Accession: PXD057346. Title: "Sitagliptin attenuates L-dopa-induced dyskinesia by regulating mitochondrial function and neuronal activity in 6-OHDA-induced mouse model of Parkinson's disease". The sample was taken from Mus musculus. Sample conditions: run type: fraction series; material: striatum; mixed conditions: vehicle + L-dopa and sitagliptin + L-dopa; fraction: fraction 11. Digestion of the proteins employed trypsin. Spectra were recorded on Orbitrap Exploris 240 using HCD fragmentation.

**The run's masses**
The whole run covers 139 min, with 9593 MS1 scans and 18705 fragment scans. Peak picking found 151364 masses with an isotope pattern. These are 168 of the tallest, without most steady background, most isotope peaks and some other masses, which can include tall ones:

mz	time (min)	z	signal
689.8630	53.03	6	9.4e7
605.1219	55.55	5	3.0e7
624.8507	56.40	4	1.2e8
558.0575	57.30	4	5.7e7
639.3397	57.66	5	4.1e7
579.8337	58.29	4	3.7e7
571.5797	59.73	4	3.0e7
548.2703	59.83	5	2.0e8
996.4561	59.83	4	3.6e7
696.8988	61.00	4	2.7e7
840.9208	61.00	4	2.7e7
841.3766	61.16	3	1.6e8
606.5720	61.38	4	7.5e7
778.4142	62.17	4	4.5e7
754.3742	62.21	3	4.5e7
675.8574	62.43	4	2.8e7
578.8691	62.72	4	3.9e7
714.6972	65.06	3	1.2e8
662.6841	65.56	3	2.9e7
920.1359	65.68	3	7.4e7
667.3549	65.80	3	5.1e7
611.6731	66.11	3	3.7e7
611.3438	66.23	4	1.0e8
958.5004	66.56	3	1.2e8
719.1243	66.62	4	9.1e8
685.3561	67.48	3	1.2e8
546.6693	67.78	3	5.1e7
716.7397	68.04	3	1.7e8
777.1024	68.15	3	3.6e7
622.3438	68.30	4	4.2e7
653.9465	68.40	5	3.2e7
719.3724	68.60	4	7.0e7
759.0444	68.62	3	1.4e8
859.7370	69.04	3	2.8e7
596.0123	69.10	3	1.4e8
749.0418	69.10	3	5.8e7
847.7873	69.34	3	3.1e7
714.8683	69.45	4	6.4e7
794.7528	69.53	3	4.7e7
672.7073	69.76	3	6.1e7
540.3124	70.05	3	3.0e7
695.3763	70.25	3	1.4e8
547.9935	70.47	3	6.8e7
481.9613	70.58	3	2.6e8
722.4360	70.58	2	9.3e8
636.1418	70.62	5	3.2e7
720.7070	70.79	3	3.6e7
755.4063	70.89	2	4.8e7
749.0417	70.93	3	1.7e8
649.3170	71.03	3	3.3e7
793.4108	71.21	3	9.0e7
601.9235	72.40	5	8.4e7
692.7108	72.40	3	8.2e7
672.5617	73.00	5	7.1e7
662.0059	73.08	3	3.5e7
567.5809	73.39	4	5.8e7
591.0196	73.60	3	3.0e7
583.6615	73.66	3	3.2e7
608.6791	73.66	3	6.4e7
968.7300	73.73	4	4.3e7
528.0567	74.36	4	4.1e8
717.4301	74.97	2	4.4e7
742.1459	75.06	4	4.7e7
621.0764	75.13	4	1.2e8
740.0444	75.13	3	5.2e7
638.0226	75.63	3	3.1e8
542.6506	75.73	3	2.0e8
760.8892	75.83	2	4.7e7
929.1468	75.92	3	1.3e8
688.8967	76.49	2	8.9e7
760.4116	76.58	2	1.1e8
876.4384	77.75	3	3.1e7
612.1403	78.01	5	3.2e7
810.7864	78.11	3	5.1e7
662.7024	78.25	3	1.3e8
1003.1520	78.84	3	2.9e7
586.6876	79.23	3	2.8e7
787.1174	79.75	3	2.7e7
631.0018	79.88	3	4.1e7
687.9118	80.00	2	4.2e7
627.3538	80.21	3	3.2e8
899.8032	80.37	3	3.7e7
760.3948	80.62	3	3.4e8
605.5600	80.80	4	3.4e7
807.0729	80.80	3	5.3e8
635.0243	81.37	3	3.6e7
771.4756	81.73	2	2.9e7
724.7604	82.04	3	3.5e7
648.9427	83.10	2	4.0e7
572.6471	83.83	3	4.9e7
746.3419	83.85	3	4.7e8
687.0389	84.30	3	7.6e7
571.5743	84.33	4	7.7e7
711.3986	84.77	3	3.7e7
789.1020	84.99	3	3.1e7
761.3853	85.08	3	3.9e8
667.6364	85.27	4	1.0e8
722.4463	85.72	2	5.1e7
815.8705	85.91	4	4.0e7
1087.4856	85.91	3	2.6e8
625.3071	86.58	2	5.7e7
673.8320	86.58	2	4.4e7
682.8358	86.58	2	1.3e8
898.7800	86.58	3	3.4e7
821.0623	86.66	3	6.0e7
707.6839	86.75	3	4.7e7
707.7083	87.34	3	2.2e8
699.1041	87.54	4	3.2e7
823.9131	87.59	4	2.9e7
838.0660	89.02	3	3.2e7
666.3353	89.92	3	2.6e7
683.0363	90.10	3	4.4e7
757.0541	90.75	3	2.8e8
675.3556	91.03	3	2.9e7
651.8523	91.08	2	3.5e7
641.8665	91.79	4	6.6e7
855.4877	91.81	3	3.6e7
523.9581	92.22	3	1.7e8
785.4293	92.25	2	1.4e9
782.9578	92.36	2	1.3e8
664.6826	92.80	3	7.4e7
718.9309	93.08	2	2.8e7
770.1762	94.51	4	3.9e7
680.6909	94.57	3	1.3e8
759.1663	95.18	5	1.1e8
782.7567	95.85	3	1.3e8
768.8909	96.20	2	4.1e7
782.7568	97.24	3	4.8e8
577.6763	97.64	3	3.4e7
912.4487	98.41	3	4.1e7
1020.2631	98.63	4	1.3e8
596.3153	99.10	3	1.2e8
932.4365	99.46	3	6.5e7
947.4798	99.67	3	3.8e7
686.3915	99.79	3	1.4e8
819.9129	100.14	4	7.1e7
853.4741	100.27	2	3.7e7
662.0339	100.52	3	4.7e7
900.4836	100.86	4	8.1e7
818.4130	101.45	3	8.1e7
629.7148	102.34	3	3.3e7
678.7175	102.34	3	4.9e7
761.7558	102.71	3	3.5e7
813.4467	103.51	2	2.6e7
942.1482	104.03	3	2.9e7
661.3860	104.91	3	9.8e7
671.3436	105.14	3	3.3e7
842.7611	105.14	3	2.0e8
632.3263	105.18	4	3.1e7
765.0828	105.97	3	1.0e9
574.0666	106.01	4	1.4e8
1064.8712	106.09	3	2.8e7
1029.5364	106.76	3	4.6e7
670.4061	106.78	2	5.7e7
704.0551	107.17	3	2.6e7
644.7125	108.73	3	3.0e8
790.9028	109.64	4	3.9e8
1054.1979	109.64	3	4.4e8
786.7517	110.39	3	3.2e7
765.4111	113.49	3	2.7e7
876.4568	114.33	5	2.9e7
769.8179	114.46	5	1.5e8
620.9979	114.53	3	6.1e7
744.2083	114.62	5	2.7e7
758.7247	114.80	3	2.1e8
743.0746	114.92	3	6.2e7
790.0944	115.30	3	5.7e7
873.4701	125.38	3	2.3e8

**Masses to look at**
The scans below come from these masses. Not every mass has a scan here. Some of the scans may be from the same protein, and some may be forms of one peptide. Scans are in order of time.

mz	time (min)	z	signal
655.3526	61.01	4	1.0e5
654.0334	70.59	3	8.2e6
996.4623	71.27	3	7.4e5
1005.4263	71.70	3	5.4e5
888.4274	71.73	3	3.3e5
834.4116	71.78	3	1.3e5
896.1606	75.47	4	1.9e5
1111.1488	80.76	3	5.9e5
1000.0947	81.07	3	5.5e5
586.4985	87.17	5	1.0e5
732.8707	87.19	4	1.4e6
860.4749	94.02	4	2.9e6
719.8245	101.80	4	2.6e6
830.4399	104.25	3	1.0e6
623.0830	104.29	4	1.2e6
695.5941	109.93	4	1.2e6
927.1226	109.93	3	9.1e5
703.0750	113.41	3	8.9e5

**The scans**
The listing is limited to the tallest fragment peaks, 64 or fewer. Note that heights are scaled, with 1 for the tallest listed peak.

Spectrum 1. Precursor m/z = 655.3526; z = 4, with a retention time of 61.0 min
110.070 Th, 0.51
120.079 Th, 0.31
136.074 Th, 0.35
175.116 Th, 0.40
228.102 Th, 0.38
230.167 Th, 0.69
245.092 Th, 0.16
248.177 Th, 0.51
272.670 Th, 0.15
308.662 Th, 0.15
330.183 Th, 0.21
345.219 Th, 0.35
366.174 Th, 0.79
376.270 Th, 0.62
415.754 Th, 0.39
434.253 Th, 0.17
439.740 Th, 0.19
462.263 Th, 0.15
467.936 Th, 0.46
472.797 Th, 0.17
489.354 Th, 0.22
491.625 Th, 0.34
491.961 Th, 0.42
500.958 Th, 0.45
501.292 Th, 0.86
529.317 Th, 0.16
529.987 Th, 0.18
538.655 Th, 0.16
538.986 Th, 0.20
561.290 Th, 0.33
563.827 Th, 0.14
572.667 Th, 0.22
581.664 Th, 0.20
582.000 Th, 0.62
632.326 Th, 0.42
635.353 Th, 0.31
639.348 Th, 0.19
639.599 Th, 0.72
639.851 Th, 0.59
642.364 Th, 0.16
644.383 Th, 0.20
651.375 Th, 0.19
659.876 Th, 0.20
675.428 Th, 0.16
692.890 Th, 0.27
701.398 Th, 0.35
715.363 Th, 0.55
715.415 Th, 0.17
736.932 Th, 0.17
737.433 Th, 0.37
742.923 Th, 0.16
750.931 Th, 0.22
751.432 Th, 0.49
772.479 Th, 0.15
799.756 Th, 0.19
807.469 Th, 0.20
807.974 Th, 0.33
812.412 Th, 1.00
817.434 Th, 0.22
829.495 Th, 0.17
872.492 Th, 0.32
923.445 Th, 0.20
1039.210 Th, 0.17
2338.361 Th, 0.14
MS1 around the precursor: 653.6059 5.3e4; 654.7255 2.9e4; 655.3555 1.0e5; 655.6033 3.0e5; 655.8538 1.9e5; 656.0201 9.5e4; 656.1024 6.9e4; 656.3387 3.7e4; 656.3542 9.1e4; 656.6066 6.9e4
Labelled peaks: y1 +R (175.116); y3 +GL (345.219); y5 +SE (561.290); y6 +A (632.326); b2 +[TMT6plex]-DR (501.292); b3 2+ +D (308.662); b4 2+ +D (366.174); b7 3+ +IVK[TMT6plex] (434.253); b8 2+ +T (701.398); b8 3+ (467.936); b9 2+ +V (750.931); b9 3+ (500.958); b10 2+ +I (807.469); b10 3+ (538.655); b11 3+ +E (581.664); y7-CH4SO (715.363); y8-CH4SO (812.412); b7-NH3 2+ (642.364); b8-NH3 2+ (692.890); precursor-CH4SO 4+ (639.348); cleaved tag (230.167); b10 3+ iso1 (538.986); b10 2+ iso1 (807.974)
Best candidate: [TMT6plex]-DRDDIVK[TMT6plex]TVIEPM[Oxidation]ASEGLR
ID confidence: 99%
From: Plasma membrane calcium-transporting ATPase 1 (Atp2b1, G5E829)

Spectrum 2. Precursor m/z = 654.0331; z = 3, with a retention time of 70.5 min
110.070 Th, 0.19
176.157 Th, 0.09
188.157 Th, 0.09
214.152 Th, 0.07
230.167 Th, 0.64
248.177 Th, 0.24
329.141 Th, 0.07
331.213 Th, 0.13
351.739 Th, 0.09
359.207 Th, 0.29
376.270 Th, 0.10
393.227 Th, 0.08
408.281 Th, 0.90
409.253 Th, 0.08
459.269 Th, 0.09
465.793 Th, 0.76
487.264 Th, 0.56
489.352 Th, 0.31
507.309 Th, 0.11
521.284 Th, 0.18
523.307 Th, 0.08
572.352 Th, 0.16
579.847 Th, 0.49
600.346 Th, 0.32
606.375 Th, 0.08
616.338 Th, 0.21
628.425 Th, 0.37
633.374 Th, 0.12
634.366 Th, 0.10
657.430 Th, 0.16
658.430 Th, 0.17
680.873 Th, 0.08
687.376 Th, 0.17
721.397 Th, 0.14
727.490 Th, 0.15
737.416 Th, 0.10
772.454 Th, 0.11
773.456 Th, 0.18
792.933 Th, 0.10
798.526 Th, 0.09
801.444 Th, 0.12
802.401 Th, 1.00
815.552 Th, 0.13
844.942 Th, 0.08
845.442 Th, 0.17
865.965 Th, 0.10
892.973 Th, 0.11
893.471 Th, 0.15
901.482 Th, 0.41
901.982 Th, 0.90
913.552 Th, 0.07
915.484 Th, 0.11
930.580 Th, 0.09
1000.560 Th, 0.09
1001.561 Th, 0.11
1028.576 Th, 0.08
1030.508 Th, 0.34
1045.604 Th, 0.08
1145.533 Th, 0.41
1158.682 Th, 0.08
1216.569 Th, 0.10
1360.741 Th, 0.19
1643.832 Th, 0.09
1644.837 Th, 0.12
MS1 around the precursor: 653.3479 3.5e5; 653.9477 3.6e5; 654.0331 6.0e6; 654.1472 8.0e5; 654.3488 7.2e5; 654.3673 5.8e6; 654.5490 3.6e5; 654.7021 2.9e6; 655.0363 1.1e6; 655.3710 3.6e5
Labelled peaks: y2 +K[TMT6plex]L (489.352); y5 +AVR (815.552); y5 2+ (408.281); y6 +D (930.580); y6 2+ (465.793); y7 +D (1045.604); y7 2+ (523.307); y8 +I (1158.682); y8 2+ (579.847); y10 +SD (1360.741); y10 2+ (680.873); y11 2+ +I (737.416); y12 2+ +Q (801.444); b1 +[TMT6plex]-E (359.207); b2 +Q (487.264); b3 +I (600.346); b4 +S (687.376); b5 +D (802.401); b6 +I (915.484); b7 +D (1030.508); b8 +D (1145.533); b9 +A (1216.569); y3-NH3 (628.425); y4-NH3 (727.490); y5-NH3 (798.526); y6-NH3 (913.552); y7-NH3 (1028.576); y12-NH3 2+ (792.933); a1 (331.213); a2 (459.269); a3 (572.352); cleaved tag (230.167)
Best candidate: [TMT6plex]-EQISDIDDAVRK[TMT6plex]L
ID confidence: 99%
From: Activated RNA polymerase II transcriptional coactivator p15 (Sub1, P11031)

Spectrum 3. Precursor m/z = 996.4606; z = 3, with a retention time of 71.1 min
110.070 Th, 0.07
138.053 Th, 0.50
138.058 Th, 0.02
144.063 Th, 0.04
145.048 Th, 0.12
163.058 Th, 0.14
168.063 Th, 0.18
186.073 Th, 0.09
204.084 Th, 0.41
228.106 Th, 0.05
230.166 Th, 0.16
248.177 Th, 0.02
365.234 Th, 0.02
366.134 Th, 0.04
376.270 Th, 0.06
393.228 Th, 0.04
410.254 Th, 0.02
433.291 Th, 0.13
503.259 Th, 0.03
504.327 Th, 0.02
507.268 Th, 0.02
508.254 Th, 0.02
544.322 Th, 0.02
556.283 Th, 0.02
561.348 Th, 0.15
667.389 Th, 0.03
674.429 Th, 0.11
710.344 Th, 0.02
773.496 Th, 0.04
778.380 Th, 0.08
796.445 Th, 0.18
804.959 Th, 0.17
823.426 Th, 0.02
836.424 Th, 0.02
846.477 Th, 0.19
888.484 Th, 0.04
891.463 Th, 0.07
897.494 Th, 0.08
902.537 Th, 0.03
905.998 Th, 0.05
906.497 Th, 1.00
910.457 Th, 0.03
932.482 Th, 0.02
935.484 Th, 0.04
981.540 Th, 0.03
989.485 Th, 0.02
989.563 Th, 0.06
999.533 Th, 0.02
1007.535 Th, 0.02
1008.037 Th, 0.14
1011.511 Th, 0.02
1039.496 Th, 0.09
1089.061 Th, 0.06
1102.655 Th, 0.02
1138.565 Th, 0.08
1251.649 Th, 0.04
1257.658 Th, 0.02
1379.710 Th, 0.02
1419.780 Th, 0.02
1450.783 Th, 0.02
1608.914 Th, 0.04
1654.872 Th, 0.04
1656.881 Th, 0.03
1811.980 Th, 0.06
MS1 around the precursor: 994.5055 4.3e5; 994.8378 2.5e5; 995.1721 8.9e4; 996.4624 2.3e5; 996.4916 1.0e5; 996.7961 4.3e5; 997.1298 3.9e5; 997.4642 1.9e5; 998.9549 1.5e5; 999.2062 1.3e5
Labelled peaks: y1 +K[TMT6plex] (376.270); y2 +G (433.291); y3 +Q (561.348); y4 +L (674.429); y5 +V (773.496); y6 +E (902.537); y7 +S (989.563); y8 +L (1102.655); b1 +[TMT6plex]-Y (393.228); b2 +N (507.268); b5 +LSE (836.424); y3-NH3 (544.322); a1 (365.234); HexNAc fragment oxonium (138.053); HexNAc fragment oxonium (144.063); HexNAc-2H2O oxonium (168.063); HexNAc-H2O oxonium (186.073); HexNAc oxonium (204.084); HexHexNAc oxonium (366.134); Y0 2+ (804.959); Y1 2+ (906.497); Y2 2+ (1008.037); Y3 2+ (1089.061); Y0 (1608.914); Y1 (1811.980); cleaved tag (230.166)
Best candidate: [TMT6plex]-YNLSEVLQGK[TMT6plex] plus an N-glycan near 1378 Da; its composition is open
ID confidence: 90%
From: Isoform 3 of Aspartyl/asparaginyl beta-hydroxylase (Asph, Q8BSY0-3)

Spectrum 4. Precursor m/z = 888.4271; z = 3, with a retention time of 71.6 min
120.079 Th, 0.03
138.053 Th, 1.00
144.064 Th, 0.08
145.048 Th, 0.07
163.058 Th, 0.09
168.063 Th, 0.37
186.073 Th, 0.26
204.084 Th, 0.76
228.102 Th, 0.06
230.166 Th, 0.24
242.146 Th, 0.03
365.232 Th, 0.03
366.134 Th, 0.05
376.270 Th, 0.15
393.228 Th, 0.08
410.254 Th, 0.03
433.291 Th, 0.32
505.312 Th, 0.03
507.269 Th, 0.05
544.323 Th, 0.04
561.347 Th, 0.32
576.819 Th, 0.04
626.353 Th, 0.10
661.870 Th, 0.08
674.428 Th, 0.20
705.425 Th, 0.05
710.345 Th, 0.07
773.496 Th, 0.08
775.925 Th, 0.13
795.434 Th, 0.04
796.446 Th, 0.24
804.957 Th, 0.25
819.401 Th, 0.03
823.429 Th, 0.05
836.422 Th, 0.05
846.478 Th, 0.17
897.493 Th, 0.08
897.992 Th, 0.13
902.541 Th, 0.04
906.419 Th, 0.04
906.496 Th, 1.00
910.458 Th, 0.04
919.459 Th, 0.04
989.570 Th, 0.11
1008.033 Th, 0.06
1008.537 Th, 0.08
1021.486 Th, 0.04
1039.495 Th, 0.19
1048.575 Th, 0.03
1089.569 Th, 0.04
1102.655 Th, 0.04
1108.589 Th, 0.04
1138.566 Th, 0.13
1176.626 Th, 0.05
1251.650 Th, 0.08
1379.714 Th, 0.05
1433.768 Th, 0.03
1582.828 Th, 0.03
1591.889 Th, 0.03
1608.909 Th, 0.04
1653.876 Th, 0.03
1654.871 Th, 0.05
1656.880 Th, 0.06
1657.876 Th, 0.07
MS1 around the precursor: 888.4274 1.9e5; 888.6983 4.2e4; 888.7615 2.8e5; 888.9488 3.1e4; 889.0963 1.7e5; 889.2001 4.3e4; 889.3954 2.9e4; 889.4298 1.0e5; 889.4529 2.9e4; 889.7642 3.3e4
Labelled peaks: y1 +K[TMT6plex] (376.270); y2 +G (433.291); y3 +Q (561.347); y4 +L (674.428); y5 +V (773.496); y6 +E (902.541); y7 +S (989.570); y8 +L (1102.655); b1 +[TMT6plex]-Y (393.228); b2 +N (507.269); b5 +LSE (836.422); b7 +VL (1048.575); b8 +Q (1176.626); y3-NH3 (544.323); b5-NH3 (819.401); a1 (365.232); HexNAc fragment oxonium (138.053); HexNAc fragment oxonium (144.064); HexNAc-2H2O oxonium (168.063); HexNAc-H2O oxonium (186.073); HexNAc oxonium (204.084); HexHexNAc oxonium (366.134); Y0 2+ (804.957); Y1 2+ (906.496); Y2 2+ (1008.033); Y0 (1608.909); internal LQ (242.146); cleaved tag (230.166); Y2 2+ iso1 (1008.537)
Best candidate: [TMT6plex]-YNLSEVLQGK[TMT6plex] carrying about 1054 Da of N-glycan of unsettled composition
ID confidence: 90%
From: Isoform 3 of Aspartyl/asparaginyl beta-hydroxylase (Asph, Q8BSY0-3)

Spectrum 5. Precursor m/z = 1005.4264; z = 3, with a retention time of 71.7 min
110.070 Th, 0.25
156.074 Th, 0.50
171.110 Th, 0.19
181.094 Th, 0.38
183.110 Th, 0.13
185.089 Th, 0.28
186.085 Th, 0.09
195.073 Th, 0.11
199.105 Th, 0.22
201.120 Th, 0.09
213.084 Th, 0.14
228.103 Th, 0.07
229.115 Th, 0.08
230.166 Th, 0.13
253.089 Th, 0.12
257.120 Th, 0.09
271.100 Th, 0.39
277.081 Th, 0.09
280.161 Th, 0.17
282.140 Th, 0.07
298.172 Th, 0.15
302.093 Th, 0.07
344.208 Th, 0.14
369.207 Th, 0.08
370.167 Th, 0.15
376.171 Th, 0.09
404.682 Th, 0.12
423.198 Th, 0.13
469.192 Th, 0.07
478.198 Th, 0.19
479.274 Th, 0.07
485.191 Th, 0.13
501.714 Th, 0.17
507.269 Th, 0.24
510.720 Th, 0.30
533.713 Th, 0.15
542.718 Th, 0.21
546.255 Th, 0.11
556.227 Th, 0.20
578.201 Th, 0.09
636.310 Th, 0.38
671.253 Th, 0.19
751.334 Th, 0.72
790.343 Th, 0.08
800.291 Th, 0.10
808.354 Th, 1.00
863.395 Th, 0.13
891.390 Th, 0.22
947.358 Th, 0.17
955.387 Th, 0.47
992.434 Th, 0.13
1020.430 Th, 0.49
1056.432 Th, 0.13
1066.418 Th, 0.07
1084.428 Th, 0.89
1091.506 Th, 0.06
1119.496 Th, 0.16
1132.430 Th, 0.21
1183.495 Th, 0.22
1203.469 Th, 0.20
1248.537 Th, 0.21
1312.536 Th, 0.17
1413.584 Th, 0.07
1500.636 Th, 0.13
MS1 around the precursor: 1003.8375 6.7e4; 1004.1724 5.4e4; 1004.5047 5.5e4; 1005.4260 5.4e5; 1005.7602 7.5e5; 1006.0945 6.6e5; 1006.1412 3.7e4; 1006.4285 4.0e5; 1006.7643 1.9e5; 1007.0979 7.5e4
Labelled peaks: y1 +H (156.074); y2 +D (271.100); y3 +V (370.167); y4 +D (485.191); y5 +A (556.227); y6 +D (671.253); y7 +E (800.291); y8 +F (947.358); y10 +GQ (1132.430); y11 +A (1203.469); y14 +PTV (1500.636); b1 +[TMT6plex]-N (344.208); b2 +Y (507.269); b3 +E (636.310); b4 +D (751.334); b5 +G (808.354); b6 +M[Oxidation] (955.387); b7 +E (1084.428); b8 +V (1183.495); b9 +E (1312.536); b10 +T (1413.584); y2-H2O (253.089); b5-H2O (790.343); b6-CH4SO (891.390); b7-CH4SO (1020.430); b7-H2O (1066.418); b8-CH4SO (1119.496); b9-CH4SO (1248.537); a2 (479.274); a7 (1056.432); internal VA (171.110); internal TP-H2O (181.094); internal TV-H2O (183.110); internal GQ (186.085); internal TP (199.105); internal TV (201.120); internal EV (229.115); internal AGQ (257.120); internal M[Oxidation]E (277.081); internal PTV-H2O (280.161); internal PTV (298.172); internal EDG (302.093); internal PTVA (369.207); H immonium (110.070); cleaved tag (230.166)
Best candidate: [TMT6plex]-NYEDGM[Oxidation]EVETTPTVAGQFEDADVDH
ID confidence: 99%
From: Methylosome subunit pICln (Clns1a, Q61189)

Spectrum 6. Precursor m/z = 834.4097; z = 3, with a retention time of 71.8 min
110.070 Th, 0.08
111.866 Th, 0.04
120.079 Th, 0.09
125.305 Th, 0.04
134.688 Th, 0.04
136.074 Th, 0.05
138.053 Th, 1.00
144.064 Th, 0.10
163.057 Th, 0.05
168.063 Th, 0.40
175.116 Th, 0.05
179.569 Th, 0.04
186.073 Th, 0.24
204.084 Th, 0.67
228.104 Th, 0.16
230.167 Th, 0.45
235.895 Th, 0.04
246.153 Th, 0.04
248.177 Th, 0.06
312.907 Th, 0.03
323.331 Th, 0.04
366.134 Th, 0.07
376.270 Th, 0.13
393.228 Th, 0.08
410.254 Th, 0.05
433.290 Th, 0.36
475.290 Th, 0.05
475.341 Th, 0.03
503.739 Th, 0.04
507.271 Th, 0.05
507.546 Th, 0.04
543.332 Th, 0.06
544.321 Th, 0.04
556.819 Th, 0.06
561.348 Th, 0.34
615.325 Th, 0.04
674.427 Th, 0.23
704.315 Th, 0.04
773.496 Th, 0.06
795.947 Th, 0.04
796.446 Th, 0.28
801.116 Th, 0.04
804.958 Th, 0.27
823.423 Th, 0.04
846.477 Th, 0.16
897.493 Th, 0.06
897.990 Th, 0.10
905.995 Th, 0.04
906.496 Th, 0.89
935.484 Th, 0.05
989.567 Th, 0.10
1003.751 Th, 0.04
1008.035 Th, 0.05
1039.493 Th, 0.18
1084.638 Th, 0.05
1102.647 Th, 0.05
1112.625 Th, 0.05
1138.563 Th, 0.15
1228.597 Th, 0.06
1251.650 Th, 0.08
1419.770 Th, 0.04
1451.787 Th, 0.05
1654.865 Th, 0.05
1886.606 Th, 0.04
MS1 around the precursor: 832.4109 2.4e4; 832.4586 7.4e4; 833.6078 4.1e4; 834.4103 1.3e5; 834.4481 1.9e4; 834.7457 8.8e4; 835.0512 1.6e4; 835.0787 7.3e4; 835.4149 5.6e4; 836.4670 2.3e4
Labelled peaks: y1 +K[TMT6plex] (376.270); y2 +G (433.290); y3 +Q (561.348); y4 +L (674.427); y5 +V (773.496); y7 +SE (989.567); y8 +L (1102.647); b1 +[TMT6plex]-Y (393.228); b2 +N (507.271); y3-NH3 (544.321); y8-H2O (1084.638); HexNAc fragment oxonium (138.053); HexNAc fragment oxonium (144.064); HexNAc-2H2O oxonium (168.063); HexNAc-H2O oxonium (186.073); HexNAc oxonium (204.084); HexHexNAc oxonium (366.134); Y0 2+ (804.958); Y1 2+ (906.496); Y2 2+ (1008.035); Y immonium (136.074); cleaved tag (230.167)
Best candidate: [TMT6plex]-YNLSEVLQGK[TMT6plex] carrying about 892 Da of N-glycan of unsettled composition
ID confidence: 90%
From: Isoform 3 of Aspartyl/asparaginyl beta-hydroxylase (Asph, Q8BSY0-3)

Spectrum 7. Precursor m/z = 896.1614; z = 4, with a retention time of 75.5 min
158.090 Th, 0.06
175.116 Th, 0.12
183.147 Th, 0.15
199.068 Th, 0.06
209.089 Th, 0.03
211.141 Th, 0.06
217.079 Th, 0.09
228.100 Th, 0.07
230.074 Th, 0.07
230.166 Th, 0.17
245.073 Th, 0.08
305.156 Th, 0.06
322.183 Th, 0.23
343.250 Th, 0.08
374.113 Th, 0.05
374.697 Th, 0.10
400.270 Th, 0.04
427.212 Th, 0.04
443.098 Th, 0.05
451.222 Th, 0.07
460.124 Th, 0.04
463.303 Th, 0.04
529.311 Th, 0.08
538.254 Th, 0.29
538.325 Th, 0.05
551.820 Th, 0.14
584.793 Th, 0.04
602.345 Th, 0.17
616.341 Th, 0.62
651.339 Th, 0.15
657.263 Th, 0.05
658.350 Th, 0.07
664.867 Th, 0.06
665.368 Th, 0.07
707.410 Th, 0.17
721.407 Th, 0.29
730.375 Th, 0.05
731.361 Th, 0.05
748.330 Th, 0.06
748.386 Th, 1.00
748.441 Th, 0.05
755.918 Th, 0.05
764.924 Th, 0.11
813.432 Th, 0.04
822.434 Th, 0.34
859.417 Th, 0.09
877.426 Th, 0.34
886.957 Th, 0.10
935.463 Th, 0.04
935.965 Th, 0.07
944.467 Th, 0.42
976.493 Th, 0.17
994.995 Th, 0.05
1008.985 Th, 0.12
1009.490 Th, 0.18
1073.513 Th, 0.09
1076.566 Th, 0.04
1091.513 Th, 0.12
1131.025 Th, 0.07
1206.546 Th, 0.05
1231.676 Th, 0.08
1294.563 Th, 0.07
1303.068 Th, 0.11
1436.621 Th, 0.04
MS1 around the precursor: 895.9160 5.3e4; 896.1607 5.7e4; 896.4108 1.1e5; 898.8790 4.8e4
Labelled peaks: y1 +R (175.116); y2 +F (322.183); y3 +E (451.222); y4 +S (538.254); y5 +I (651.339); y6 +P (748.386); y6 2+ (374.697); y7 +E (877.426); y8 +V (976.493); y9 +D (1091.513); y10 +D (1206.546); b1 +[TMT6plex]-L (343.250); b2 +G (400.270); b3 +E (529.311); b4 +E (658.350); b6 2+ +SK[TMT6plex] (551.820); b7 +E (1231.676); b7 2+ (616.341); b8 2+ +P (664.867); b9 2+ +L (721.407); b10 2+ +S (764.924); b11 2+ +D (822.434); b12 2+ +E (886.957); b13 2+ +D (944.467); b14 2+ +E (1008.985); b15 2+ +E (1073.513); b16 2+ +D (1131.025); b19 2+ +NDD (1303.068); y1-NH3 (158.090); y2-NH3 (305.156); y6-H2O (730.375); y6-NH3 (731.361); y7-H2O (859.417); b10-H2O 2+ (755.918); b11-H2O 2+ (813.432); b13-H2O 2+ (935.463); b19-NH3 2+ (1294.563); internal PL-CO (183.147); internal ES-H2O (199.068); internal PL (211.141); internal ES (217.079); internal DN (230.074); internal DE (245.073); internal EDE (374.113); internal EPLS (427.212); internal DNDD (460.124); internal PLSDED (657.263); cleaved tag (230.166); b8 2+ iso1 (665.368); b13-H2O 2+ iso1 (935.965); b14 2+ iso1 (1009.490)
Best candidate: [TMT6plex]-LGEESK[TMT6plex]EPLSDEDEEDNDDVEPISEFR as its M+1 isotope
ID confidence: 90%

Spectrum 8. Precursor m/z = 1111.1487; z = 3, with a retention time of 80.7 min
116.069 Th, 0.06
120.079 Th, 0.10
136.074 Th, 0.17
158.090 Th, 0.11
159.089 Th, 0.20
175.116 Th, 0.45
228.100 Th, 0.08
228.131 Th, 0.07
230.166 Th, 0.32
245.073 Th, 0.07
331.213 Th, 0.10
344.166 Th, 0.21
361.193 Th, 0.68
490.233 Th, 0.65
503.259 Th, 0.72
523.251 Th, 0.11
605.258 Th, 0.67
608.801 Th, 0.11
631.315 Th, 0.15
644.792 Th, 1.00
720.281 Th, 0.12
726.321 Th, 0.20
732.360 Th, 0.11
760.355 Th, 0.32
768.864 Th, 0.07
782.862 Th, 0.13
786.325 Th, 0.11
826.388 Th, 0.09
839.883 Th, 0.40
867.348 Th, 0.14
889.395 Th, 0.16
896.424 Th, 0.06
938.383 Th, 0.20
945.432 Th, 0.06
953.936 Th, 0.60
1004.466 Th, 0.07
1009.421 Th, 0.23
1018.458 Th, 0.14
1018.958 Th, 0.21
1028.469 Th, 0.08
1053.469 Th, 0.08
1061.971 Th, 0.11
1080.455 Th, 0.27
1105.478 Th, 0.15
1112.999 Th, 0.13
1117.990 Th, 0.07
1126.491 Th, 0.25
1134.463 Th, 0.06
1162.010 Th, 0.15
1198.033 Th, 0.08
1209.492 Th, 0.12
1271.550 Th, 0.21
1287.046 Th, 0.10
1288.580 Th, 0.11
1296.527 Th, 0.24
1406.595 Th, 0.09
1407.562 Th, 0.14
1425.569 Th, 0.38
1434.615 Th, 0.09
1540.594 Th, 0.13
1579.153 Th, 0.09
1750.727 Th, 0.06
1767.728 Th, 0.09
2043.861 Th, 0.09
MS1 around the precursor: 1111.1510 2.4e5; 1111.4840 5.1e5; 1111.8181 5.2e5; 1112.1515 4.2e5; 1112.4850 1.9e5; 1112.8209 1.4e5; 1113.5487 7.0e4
Labelled peaks: y1 +R (175.116); y2 +W (361.193); y3 +E (490.233); y4 +D (605.258); y5 +D (720.281); y6 +F (867.348); y7 +A (938.383); y8 +A (1009.421); y9 +A (1080.455); y10 +E (1209.492); y11 +S (1296.527); y12 +E (1425.569); y13 +D (1540.594); y15 +NL (1767.728); y17 +YI (2043.861); b1 +[TMT6plex]-T (331.213); b3 +GD (503.259); b4 +Q (631.315); b5 +E (760.355); b6 +E (889.395); b7 2+ +R (523.251); b9 +QD (1288.580); b9 2+ (644.792); b10 2+ +Y (726.321); b11 2+ +I (782.862); b12 2+ +N (839.883); b13 2+ +L (896.424); b14 2+ +D (953.936); b15 2+ +E (1018.458); b16 2+ +S (1061.971); b17 2+ +E (1126.491); b18 2+ +A (1162.010); b25 2+ (1579.153); y1-NH3 (158.090); y2-NH3 (344.166); y12-H2O (1407.562); b7-NH3 (1028.469); b9-NH3 (1271.550); b10-NH3 (1434.615); b14-NH3 2+ (945.432); b16-NH3 2+ (1053.469); b17-NH3 2+ (1117.990); a5 (732.360); precursor-NH3 3+ (1105.478); internal IN (228.131); internal DE (245.073); F immonium (120.079); Y immonium (136.074); W immonium (159.089); cleaved tag (230.166); b15 2+ iso1 (1018.958)
Best candidate: [TMT6plex]-TGDQEERQDYINLDESEAAAFDDEWR
ID confidence: 99%
From: Myeloid leukemia factor 2 (Mlf2, Q99KX1)

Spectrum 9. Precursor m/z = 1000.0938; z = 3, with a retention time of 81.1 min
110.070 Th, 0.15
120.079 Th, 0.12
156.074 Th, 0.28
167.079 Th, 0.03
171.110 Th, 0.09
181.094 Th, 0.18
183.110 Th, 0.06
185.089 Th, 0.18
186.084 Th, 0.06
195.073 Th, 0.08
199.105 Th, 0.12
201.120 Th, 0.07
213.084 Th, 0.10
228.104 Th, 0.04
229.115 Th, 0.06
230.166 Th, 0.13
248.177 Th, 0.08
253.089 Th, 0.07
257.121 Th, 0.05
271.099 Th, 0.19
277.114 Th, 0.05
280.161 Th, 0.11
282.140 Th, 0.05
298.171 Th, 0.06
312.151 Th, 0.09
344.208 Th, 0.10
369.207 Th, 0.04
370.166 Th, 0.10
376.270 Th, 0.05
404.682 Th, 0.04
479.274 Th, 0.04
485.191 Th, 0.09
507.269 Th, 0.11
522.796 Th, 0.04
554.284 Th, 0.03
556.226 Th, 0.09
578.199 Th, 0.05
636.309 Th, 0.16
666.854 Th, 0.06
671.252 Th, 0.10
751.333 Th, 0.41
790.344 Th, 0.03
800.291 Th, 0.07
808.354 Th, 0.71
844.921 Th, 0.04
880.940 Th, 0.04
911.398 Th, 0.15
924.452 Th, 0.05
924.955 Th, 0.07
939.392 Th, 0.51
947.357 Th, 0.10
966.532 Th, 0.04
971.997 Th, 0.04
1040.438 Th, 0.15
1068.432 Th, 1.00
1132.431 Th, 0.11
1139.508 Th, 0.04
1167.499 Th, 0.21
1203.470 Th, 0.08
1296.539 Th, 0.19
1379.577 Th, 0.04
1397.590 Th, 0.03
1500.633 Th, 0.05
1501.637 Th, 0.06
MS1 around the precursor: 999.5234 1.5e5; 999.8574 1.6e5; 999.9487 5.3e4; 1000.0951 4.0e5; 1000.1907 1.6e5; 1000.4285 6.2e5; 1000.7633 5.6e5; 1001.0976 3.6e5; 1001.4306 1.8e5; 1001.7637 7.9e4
Relative to scan 5, the neutral mass is about 16.00 Da lighter. The peaks in common include scan 5's y4, y5, y6, y7, y8, y10, y11 and y14. Shifted by that mass: scan 5's b6 to 939.392, b7 to 1068.432, b8 to 1167.499, b9 to 1296.539, b10 to 1397.590.
Labelled peaks: y1 +H (156.074); y2 +D (271.099); y3 +V (370.166); y4 +D (485.191); y5 +A (556.226); y6 +D (671.252); y7 +E (800.291); y8 +F (947.357); y10 +GQ (1132.431); y11 +A (1203.470); y14 +PTV (1500.633); b1 +[TMT6plex]-N (344.208); b2 +Y (507.269); b3 +E (636.309); b4 +D (751.333); b5 +G (808.354); b6 +M (939.392); b7 +E (1068.432); b8 +V (1167.499); b9 +E (1296.539); b10 +T (1397.590); y2-H2O (253.089); b5-H2O (790.344); b10-H2O (1379.577); a2 (479.274); a6 (911.398); a7 (1040.438); a8 (1139.508); internal VA (171.110); internal TP-H2O (181.094); internal TV-H2O (183.110); internal GQ (186.084); internal TP (199.105); internal TV (201.120); internal EV (229.115); internal AGQ (257.121); internal FE (277.114); internal PTV-H2O (280.161); internal PTV (298.171); internal PTVA (369.207); internal PTVAGQ (554.284); H immonium (110.070); F immonium (120.079); cleaved tag (230.166); y14 iso1 (1501.637)
Best candidate: [TMT6plex]-NYEDGMEVETTPTVAGQFEDADVDH
ID confidence: 99%
From: Methylosome subunit pICln (Clns1a, Q61189)

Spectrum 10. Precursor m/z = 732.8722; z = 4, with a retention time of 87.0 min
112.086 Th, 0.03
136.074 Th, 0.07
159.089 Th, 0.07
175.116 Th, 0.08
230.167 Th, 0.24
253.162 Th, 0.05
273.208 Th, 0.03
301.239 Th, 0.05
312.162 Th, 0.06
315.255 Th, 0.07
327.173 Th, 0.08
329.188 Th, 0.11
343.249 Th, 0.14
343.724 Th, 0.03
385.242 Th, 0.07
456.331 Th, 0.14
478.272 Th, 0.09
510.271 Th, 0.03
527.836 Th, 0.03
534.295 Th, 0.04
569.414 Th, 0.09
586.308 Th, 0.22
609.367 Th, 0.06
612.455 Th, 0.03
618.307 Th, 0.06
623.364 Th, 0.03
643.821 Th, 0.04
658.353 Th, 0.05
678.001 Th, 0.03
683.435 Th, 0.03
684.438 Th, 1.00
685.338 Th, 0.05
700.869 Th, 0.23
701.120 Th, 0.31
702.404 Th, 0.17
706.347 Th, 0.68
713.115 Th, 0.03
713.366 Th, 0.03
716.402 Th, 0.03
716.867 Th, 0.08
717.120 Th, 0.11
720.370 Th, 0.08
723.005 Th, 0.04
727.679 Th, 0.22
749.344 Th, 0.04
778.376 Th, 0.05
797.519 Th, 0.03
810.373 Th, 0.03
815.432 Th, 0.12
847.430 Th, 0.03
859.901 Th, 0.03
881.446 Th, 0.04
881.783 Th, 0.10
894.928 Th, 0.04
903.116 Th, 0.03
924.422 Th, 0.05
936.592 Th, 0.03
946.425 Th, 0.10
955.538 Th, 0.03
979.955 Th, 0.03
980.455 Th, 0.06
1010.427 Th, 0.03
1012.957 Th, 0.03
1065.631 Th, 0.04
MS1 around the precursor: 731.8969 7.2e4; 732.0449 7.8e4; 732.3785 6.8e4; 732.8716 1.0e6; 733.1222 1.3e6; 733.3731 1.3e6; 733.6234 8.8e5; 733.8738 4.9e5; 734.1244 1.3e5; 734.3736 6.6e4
Labelled peaks: y1 +R (175.116); y3 +PG (329.188); y4 2+ +K[TMT6plex] (343.724); y7 2+ +GEM[Oxidation] (510.271); y9 2+ +SE (618.307); b1 +[TMT6plex]-I (343.249); b2 +L (456.331); b3 +I (569.414); b4 +D (684.438); b5 +I (797.519); b8 2+ +REY (623.364); b9 2+ +W (716.402); b11 2+ +M[Oxidation]D (847.430); y3-NH3 (312.162); y7-CH4SO (955.538); y7-CH4SO 2+ (478.272); y9-CH4SO 2+ (586.308); b6-NH3 (936.592); b7-NH3 (1065.631); a1 (315.255); precursor-CH4SO 4+ (716.867); R-NH3 immonium (112.086); Y immonium (136.074); W immonium (159.089); cleaved tag (230.167); precursor-CH4SO 4+ iso1 (717.120)
Best candidate: [TMT6plex]-ILIDIREYWM[Oxidation]DSEGEM[Oxidation]K[TMT6plex]PGR
ID confidence: 99%
From: Activated RNA polymerase II transcriptional coactivator p15 (Sub1, P11031)

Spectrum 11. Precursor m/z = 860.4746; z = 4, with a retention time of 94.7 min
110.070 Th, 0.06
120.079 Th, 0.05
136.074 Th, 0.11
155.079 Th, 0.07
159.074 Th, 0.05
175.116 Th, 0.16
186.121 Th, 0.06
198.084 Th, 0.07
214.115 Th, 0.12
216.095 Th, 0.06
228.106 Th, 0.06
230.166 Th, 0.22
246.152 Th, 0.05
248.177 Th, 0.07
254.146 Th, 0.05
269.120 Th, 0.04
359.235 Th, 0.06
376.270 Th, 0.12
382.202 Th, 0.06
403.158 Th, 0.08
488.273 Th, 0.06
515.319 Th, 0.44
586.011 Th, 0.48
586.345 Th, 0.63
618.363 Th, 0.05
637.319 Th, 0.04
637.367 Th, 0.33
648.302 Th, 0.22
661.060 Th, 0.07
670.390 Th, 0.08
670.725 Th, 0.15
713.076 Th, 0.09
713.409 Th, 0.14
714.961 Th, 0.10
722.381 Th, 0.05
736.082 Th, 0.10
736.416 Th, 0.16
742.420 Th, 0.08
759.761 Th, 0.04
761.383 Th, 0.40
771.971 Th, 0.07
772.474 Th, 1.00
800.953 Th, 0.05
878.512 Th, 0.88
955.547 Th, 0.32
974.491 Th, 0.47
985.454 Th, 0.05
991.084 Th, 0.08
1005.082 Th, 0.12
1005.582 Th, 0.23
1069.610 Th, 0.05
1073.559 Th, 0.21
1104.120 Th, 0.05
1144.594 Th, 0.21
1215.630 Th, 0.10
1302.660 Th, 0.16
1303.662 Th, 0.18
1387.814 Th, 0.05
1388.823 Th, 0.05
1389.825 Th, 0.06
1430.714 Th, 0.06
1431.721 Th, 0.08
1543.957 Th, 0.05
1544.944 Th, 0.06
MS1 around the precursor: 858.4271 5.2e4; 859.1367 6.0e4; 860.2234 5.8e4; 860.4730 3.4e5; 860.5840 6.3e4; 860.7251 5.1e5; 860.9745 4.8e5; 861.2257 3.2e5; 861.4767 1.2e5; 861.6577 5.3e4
Labelled peaks: y1 +R (175.116); y2 +A (246.152); y3 +L (359.235); y4 +E (488.273); y5 +C[Carbamidomethyl] (648.302); y6 +I (761.383); y8 +NV (974.491); y9 +V (1073.559); y10 +A (1144.594); y11 +A (1215.630); y12 +S (1302.660); y13 +Q (1430.714); b6 2+ (714.961); b7 2+ +D (772.474); b7 3+ (515.319); b9 2+ +PD (878.512); b9 3+ (586.011); b10 3+ +P (618.363); b11 2+ +G (955.547); b11 3+ (637.367); b12 2+ +V (1005.082); b12 3+ (670.390); b13 3+ +Q (713.076); b14-NH3 2+ (1104.120); internal PG (155.079); internal SA (159.074); internal VN-CO (186.121); internal QS-H2O (198.084); internal VN (214.115); internal QS (216.095); internal PGV (254.146); internal PGVQ (382.202); internal IC[Carbamidomethyl]E (403.158); cleaved tag (230.166); b9 3+ iso1 (586.345); b12 3+ iso1 (670.725); b13 3+ iso1 (713.409); b12 2+ iso1 (1005.582); y12 iso1 (1303.662); y13 iso1 (1431.721)
Best candidate: [TMT6plex]-LK[TMT6plex]EK[TMT6plex]LEDPDPGVQSAAVNVIC[Carbamidomethyl]ELAR
ID confidence: 99%
From: AP-3 complex subunit delta-1 (Ap3d1, O54774)

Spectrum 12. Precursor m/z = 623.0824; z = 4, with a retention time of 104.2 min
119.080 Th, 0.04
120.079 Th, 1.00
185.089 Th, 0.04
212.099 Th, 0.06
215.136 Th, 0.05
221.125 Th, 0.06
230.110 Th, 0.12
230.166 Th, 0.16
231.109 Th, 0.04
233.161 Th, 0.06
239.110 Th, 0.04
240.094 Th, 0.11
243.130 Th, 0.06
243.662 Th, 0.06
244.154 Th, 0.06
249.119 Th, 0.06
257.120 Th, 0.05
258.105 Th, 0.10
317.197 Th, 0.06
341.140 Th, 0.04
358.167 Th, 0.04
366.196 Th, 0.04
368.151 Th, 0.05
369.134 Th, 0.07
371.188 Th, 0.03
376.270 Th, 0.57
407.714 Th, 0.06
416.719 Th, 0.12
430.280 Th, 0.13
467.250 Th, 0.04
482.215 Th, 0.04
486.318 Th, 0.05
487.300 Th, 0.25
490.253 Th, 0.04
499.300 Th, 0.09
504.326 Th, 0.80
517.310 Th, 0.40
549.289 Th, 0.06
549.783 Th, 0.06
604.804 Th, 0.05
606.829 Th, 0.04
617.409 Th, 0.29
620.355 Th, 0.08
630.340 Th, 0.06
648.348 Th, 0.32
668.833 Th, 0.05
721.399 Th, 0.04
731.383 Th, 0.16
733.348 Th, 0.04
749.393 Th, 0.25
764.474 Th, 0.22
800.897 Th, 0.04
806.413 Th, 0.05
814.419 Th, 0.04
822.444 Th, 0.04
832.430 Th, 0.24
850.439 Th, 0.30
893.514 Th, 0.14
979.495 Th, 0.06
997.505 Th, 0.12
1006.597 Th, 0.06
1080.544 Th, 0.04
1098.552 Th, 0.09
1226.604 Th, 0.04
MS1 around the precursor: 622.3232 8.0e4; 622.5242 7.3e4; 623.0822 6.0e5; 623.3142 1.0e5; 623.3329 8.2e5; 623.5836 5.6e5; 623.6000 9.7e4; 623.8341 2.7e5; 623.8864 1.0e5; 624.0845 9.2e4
Labelled peaks: y1 +K[TMT6plex] (376.270); y2 +Q (504.326); y3 +L (617.409); y4 +F (764.474); y5 +E (893.514); y6 +I (1006.597); b1 +[TMT6plex]-S (317.197); b2 +I (430.280); b3 +S (517.310); b4 +M (648.348); b5 +T (749.393); b6 +T (850.439); b7 +F (997.505); b8 +T (1098.552); b9 +Q (1226.604); y2-H2O (486.318); y2-NH3 (487.300); y2-NH3 2+ (244.154); b3-H2O (499.300); b4-H2O (630.340); b5-H2O (731.383); b6-H2O (832.430); b7-H2O (979.495); b8-H2O (1080.544); a4 (620.355); a5 (721.399); a6 (822.444); internal TQ-H2O (212.099); internal EI-CO (215.136); internal TF-CO (221.125); internal TQ (230.110); internal TF-H2O (231.109); internal QE-H2O (240.094); internal EI (243.130); internal TF (249.119); internal QQ (257.120); internal QE (258.105); internal TQQ (358.167); internal QEI (371.188); F immonium (120.079); cleaved tag (230.166)
Best candidate: [TMT6plex]-SISMTTFTQQEIEFLQK[TMT6plex]
ID confidence: 99%
From: Arf-GAP domain and FG repeat-containing protein 1 (Agfg1, Q8K2K6)

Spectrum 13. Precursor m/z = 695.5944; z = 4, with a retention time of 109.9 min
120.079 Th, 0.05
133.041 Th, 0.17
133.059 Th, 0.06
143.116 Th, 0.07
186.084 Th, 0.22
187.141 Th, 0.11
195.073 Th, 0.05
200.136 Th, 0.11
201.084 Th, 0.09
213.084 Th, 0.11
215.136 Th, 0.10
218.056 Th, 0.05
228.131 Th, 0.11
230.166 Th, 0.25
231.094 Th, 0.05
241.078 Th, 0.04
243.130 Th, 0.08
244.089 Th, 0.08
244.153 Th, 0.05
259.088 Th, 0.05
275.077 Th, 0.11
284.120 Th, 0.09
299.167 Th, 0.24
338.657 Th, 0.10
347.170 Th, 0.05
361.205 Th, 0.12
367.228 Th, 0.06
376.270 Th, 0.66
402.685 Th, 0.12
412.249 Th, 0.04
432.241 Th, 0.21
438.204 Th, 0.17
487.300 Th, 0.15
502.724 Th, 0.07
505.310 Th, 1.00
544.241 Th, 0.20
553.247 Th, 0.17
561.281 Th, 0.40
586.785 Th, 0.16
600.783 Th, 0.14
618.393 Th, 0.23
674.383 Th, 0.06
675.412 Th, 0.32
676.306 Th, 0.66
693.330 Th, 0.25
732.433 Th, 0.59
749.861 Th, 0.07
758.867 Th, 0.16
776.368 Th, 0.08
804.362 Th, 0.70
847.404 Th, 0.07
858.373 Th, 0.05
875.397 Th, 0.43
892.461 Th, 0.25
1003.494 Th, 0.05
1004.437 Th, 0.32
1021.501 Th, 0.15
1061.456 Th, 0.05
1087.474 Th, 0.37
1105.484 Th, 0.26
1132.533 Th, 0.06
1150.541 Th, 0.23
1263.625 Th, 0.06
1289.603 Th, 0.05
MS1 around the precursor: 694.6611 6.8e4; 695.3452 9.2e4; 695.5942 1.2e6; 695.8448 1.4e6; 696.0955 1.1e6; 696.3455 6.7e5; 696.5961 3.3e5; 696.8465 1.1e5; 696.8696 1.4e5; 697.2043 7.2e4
Labelled peaks: y1 +K[TMT6plex] (376.270); y2 +E (505.310); y3 +L (618.393); y4 +G (675.412); y5 +G (732.433); y6 +C[Carbamidomethyl] (892.461); y7 +E (1021.501); y8 +E (1150.541); y9 +I (1263.625); b1 +[TMT6plex]-M (361.205); b2 +A (432.241); b3 +E (561.281); b4 +D (676.306); b5 +Q (804.362); b6 +A (875.397); b7 +E (1004.437); b8 +T (1105.484); b10 +IA (1289.603); y2-H2O (487.300); y2-H2O 2+ (244.153); y7-H2O (1003.494); y8-H2O (1132.533); b6-NH3 (858.373); b8-H2O (1087.474); a5 (776.368); a6 (847.404); internal AN (186.084); internal TI-CO (187.141); internal NL-CO (200.136); internal AE (201.084); internal ET-H2O (213.084); internal TI (215.136); internal C[Carbamidomethyl]G (218.056); internal NL (228.131); internal ET (231.094); internal EE-H2O (241.078); internal IE (243.130); internal DQ (244.089); internal EE (259.088); internal C[Carbamidomethyl]GG (275.077); internal IAN (299.167); internal IANL (412.249); C(cam) immonium (133.041); cleaved tag (230.166)
Best candidate: [TMT6plex]-MAEDQAETIANLIEEC[Carbamidomethyl]GGLEK[TMT6plex]
ID confidence: 99%
From: Importin subunit alpha-3 (Kpna4, O35343)

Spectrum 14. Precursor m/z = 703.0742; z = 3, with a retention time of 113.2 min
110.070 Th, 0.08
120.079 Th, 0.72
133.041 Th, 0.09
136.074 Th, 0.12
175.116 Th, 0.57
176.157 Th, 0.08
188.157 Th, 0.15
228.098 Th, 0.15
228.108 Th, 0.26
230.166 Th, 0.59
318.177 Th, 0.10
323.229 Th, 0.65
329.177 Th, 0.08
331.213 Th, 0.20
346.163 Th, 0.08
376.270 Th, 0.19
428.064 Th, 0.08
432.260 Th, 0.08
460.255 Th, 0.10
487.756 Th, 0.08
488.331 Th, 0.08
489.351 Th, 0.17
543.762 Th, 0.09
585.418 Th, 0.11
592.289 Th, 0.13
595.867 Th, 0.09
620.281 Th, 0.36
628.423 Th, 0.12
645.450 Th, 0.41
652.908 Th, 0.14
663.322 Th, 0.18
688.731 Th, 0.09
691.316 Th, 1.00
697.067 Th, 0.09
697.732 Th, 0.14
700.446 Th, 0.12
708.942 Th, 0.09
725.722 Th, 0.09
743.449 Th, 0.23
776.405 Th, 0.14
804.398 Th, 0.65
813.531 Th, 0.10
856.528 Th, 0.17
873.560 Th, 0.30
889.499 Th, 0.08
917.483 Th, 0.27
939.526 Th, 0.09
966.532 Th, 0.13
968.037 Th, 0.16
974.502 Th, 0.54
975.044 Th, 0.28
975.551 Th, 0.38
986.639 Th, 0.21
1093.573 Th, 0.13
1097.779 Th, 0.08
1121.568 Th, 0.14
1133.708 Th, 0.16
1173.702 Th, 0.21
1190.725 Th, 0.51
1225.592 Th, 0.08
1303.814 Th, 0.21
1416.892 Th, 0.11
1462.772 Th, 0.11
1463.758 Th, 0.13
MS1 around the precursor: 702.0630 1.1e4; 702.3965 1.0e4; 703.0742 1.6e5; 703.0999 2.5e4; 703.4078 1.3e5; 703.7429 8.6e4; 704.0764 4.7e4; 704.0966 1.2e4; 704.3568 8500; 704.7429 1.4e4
Labelled peaks: y1 +R (175.116); y3 +LK[TMT6plex] (645.450); y3 2+ (323.229); y5 +LD (873.560); y6 +L (986.639); y7 +F (1133.708); y8 +G (1190.725); y8 2+ (595.867); y9 +L (1303.814); y10 +L (1416.892); b1 +[TMT6plex]-T (331.213); b2 +E (460.255); b3 +C[Carbamidomethyl] (620.281); b4 +A (691.316); b5 +L (804.398); b6 +L (917.483); b7 +G (974.502); b8 +F (1121.568); y3-NH3 (628.423); y4-NH3 (743.449); y5-NH3 (856.528); y8-NH3 (1173.702); a2 (432.260); a3 (592.289); a4 (663.322); a5 (776.405); a8 (1093.573); precursor-H2O 3+ (697.067); internal LGF (318.177); F immonium (120.079); C(cam) immonium (133.041); cleaved tag (230.166)
Best candidate: [TMT6plex]-TEC[Carbamidomethyl]ALLGFLLDLK[TMT6plex]R
ID confidence: 99%
From: Plasma membrane calcium-transporting ATPase 1 (Atp2b1, G5E829)

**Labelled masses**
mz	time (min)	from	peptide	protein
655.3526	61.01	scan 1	[TMT6plex]-DRDDIVK[TMT6plex]TVIEPM[Oxidation]ASEGLR	Atp2b1
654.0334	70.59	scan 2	[TMT6plex]-EQISDIDDAVRK[TMT6plex]L	Sub1
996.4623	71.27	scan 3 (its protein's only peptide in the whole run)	[TMT6plex]-YNLSEVLQGK[TMT6plex] with an N-glycan of about 1378 Da, composition not settled	Asph (rests on one peptide)
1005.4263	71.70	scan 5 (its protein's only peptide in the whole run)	[TMT6plex]-NYEDGM[Oxidation]EVETTPTVAGQFEDADVDH	Clns1a (rests on one peptide)
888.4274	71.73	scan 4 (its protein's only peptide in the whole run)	[TMT6plex]-YNLSEVLQGK[TMT6plex] carrying about 1054 Da of N-glycan of unsettled composition	Asph (rests on one peptide)
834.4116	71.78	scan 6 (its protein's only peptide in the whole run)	[TMT6plex]-YNLSEVLQGK[TMT6plex] with an N-glycan of about 892 Da, composition not settled	Asph (rests on one peptide)
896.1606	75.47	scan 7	[TMT6plex]-LGEESK[TMT6plex]EPLSDEDEEDNDDVEPISEFR as its M+1 isotope	-
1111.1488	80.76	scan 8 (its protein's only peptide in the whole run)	[TMT6plex]-TGDQEERQDYINLDESEAAAFDDEWR	Mlf2 (rests on one peptide)
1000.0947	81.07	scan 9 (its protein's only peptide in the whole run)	[TMT6plex]-NYEDGMEVETTPTVAGQFEDADVDH	Clns1a (rests on one peptide)
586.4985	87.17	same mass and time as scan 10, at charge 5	[TMT6plex]-ILIDIREYWM[Oxidation]DSEGEM[Oxidation]K[TMT6plex]PGR	Sub1
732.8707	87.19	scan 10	[TMT6plex]-ILIDIREYWM[Oxidation]DSEGEM[Oxidation]K[TMT6plex]PGR	Sub1
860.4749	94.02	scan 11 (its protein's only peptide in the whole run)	[TMT6plex]-LK[TMT6plex]EK[TMT6plex]LEDPDPGVQSAAVNVIC[Carbamidomethyl]ELAR	Ap3d1 (rests on one peptide)
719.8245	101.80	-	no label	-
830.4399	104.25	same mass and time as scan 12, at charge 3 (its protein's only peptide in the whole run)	[TMT6plex]-SISMTTFTQQEIEFLQK[TMT6plex]	Agfg1 (rests on one peptide)
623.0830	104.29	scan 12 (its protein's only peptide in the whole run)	[TMT6plex]-SISMTTFTQQEIEFLQK[TMT6plex]	Agfg1 (rests on one peptide)
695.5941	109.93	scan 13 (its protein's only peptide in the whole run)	[TMT6plex]-MAEDQAETIANLIEEC[Carbamidomethyl]GGLEK[TMT6plex]	Kpna4 (rests on one peptide)
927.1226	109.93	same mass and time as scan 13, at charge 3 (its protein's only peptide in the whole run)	[TMT6plex]-MAEDQAETIANLIEEC[Carbamidomethyl]GGLEK[TMT6plex]	Kpna4 (rests on one peptide)
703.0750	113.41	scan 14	[TMT6plex]-TEC[Carbamidomethyl]ALLGFLLDLK[TMT6plex]R	Atp2b1

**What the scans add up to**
- Scans 1 and 14: 2 peptides of Plasma membrane calcium-transporting ATPase 1 (Atp2b1, G5E829). These scans cover residues 545-558 and 628-646 of its 1220 residues.
- Scans 2 and 10: 2 peptides of Activated RNA polymerase II transcriptional coactivator p15 (Sub1, P11031). These scans cover residues 81-100 and 115-127 of its 127 residues.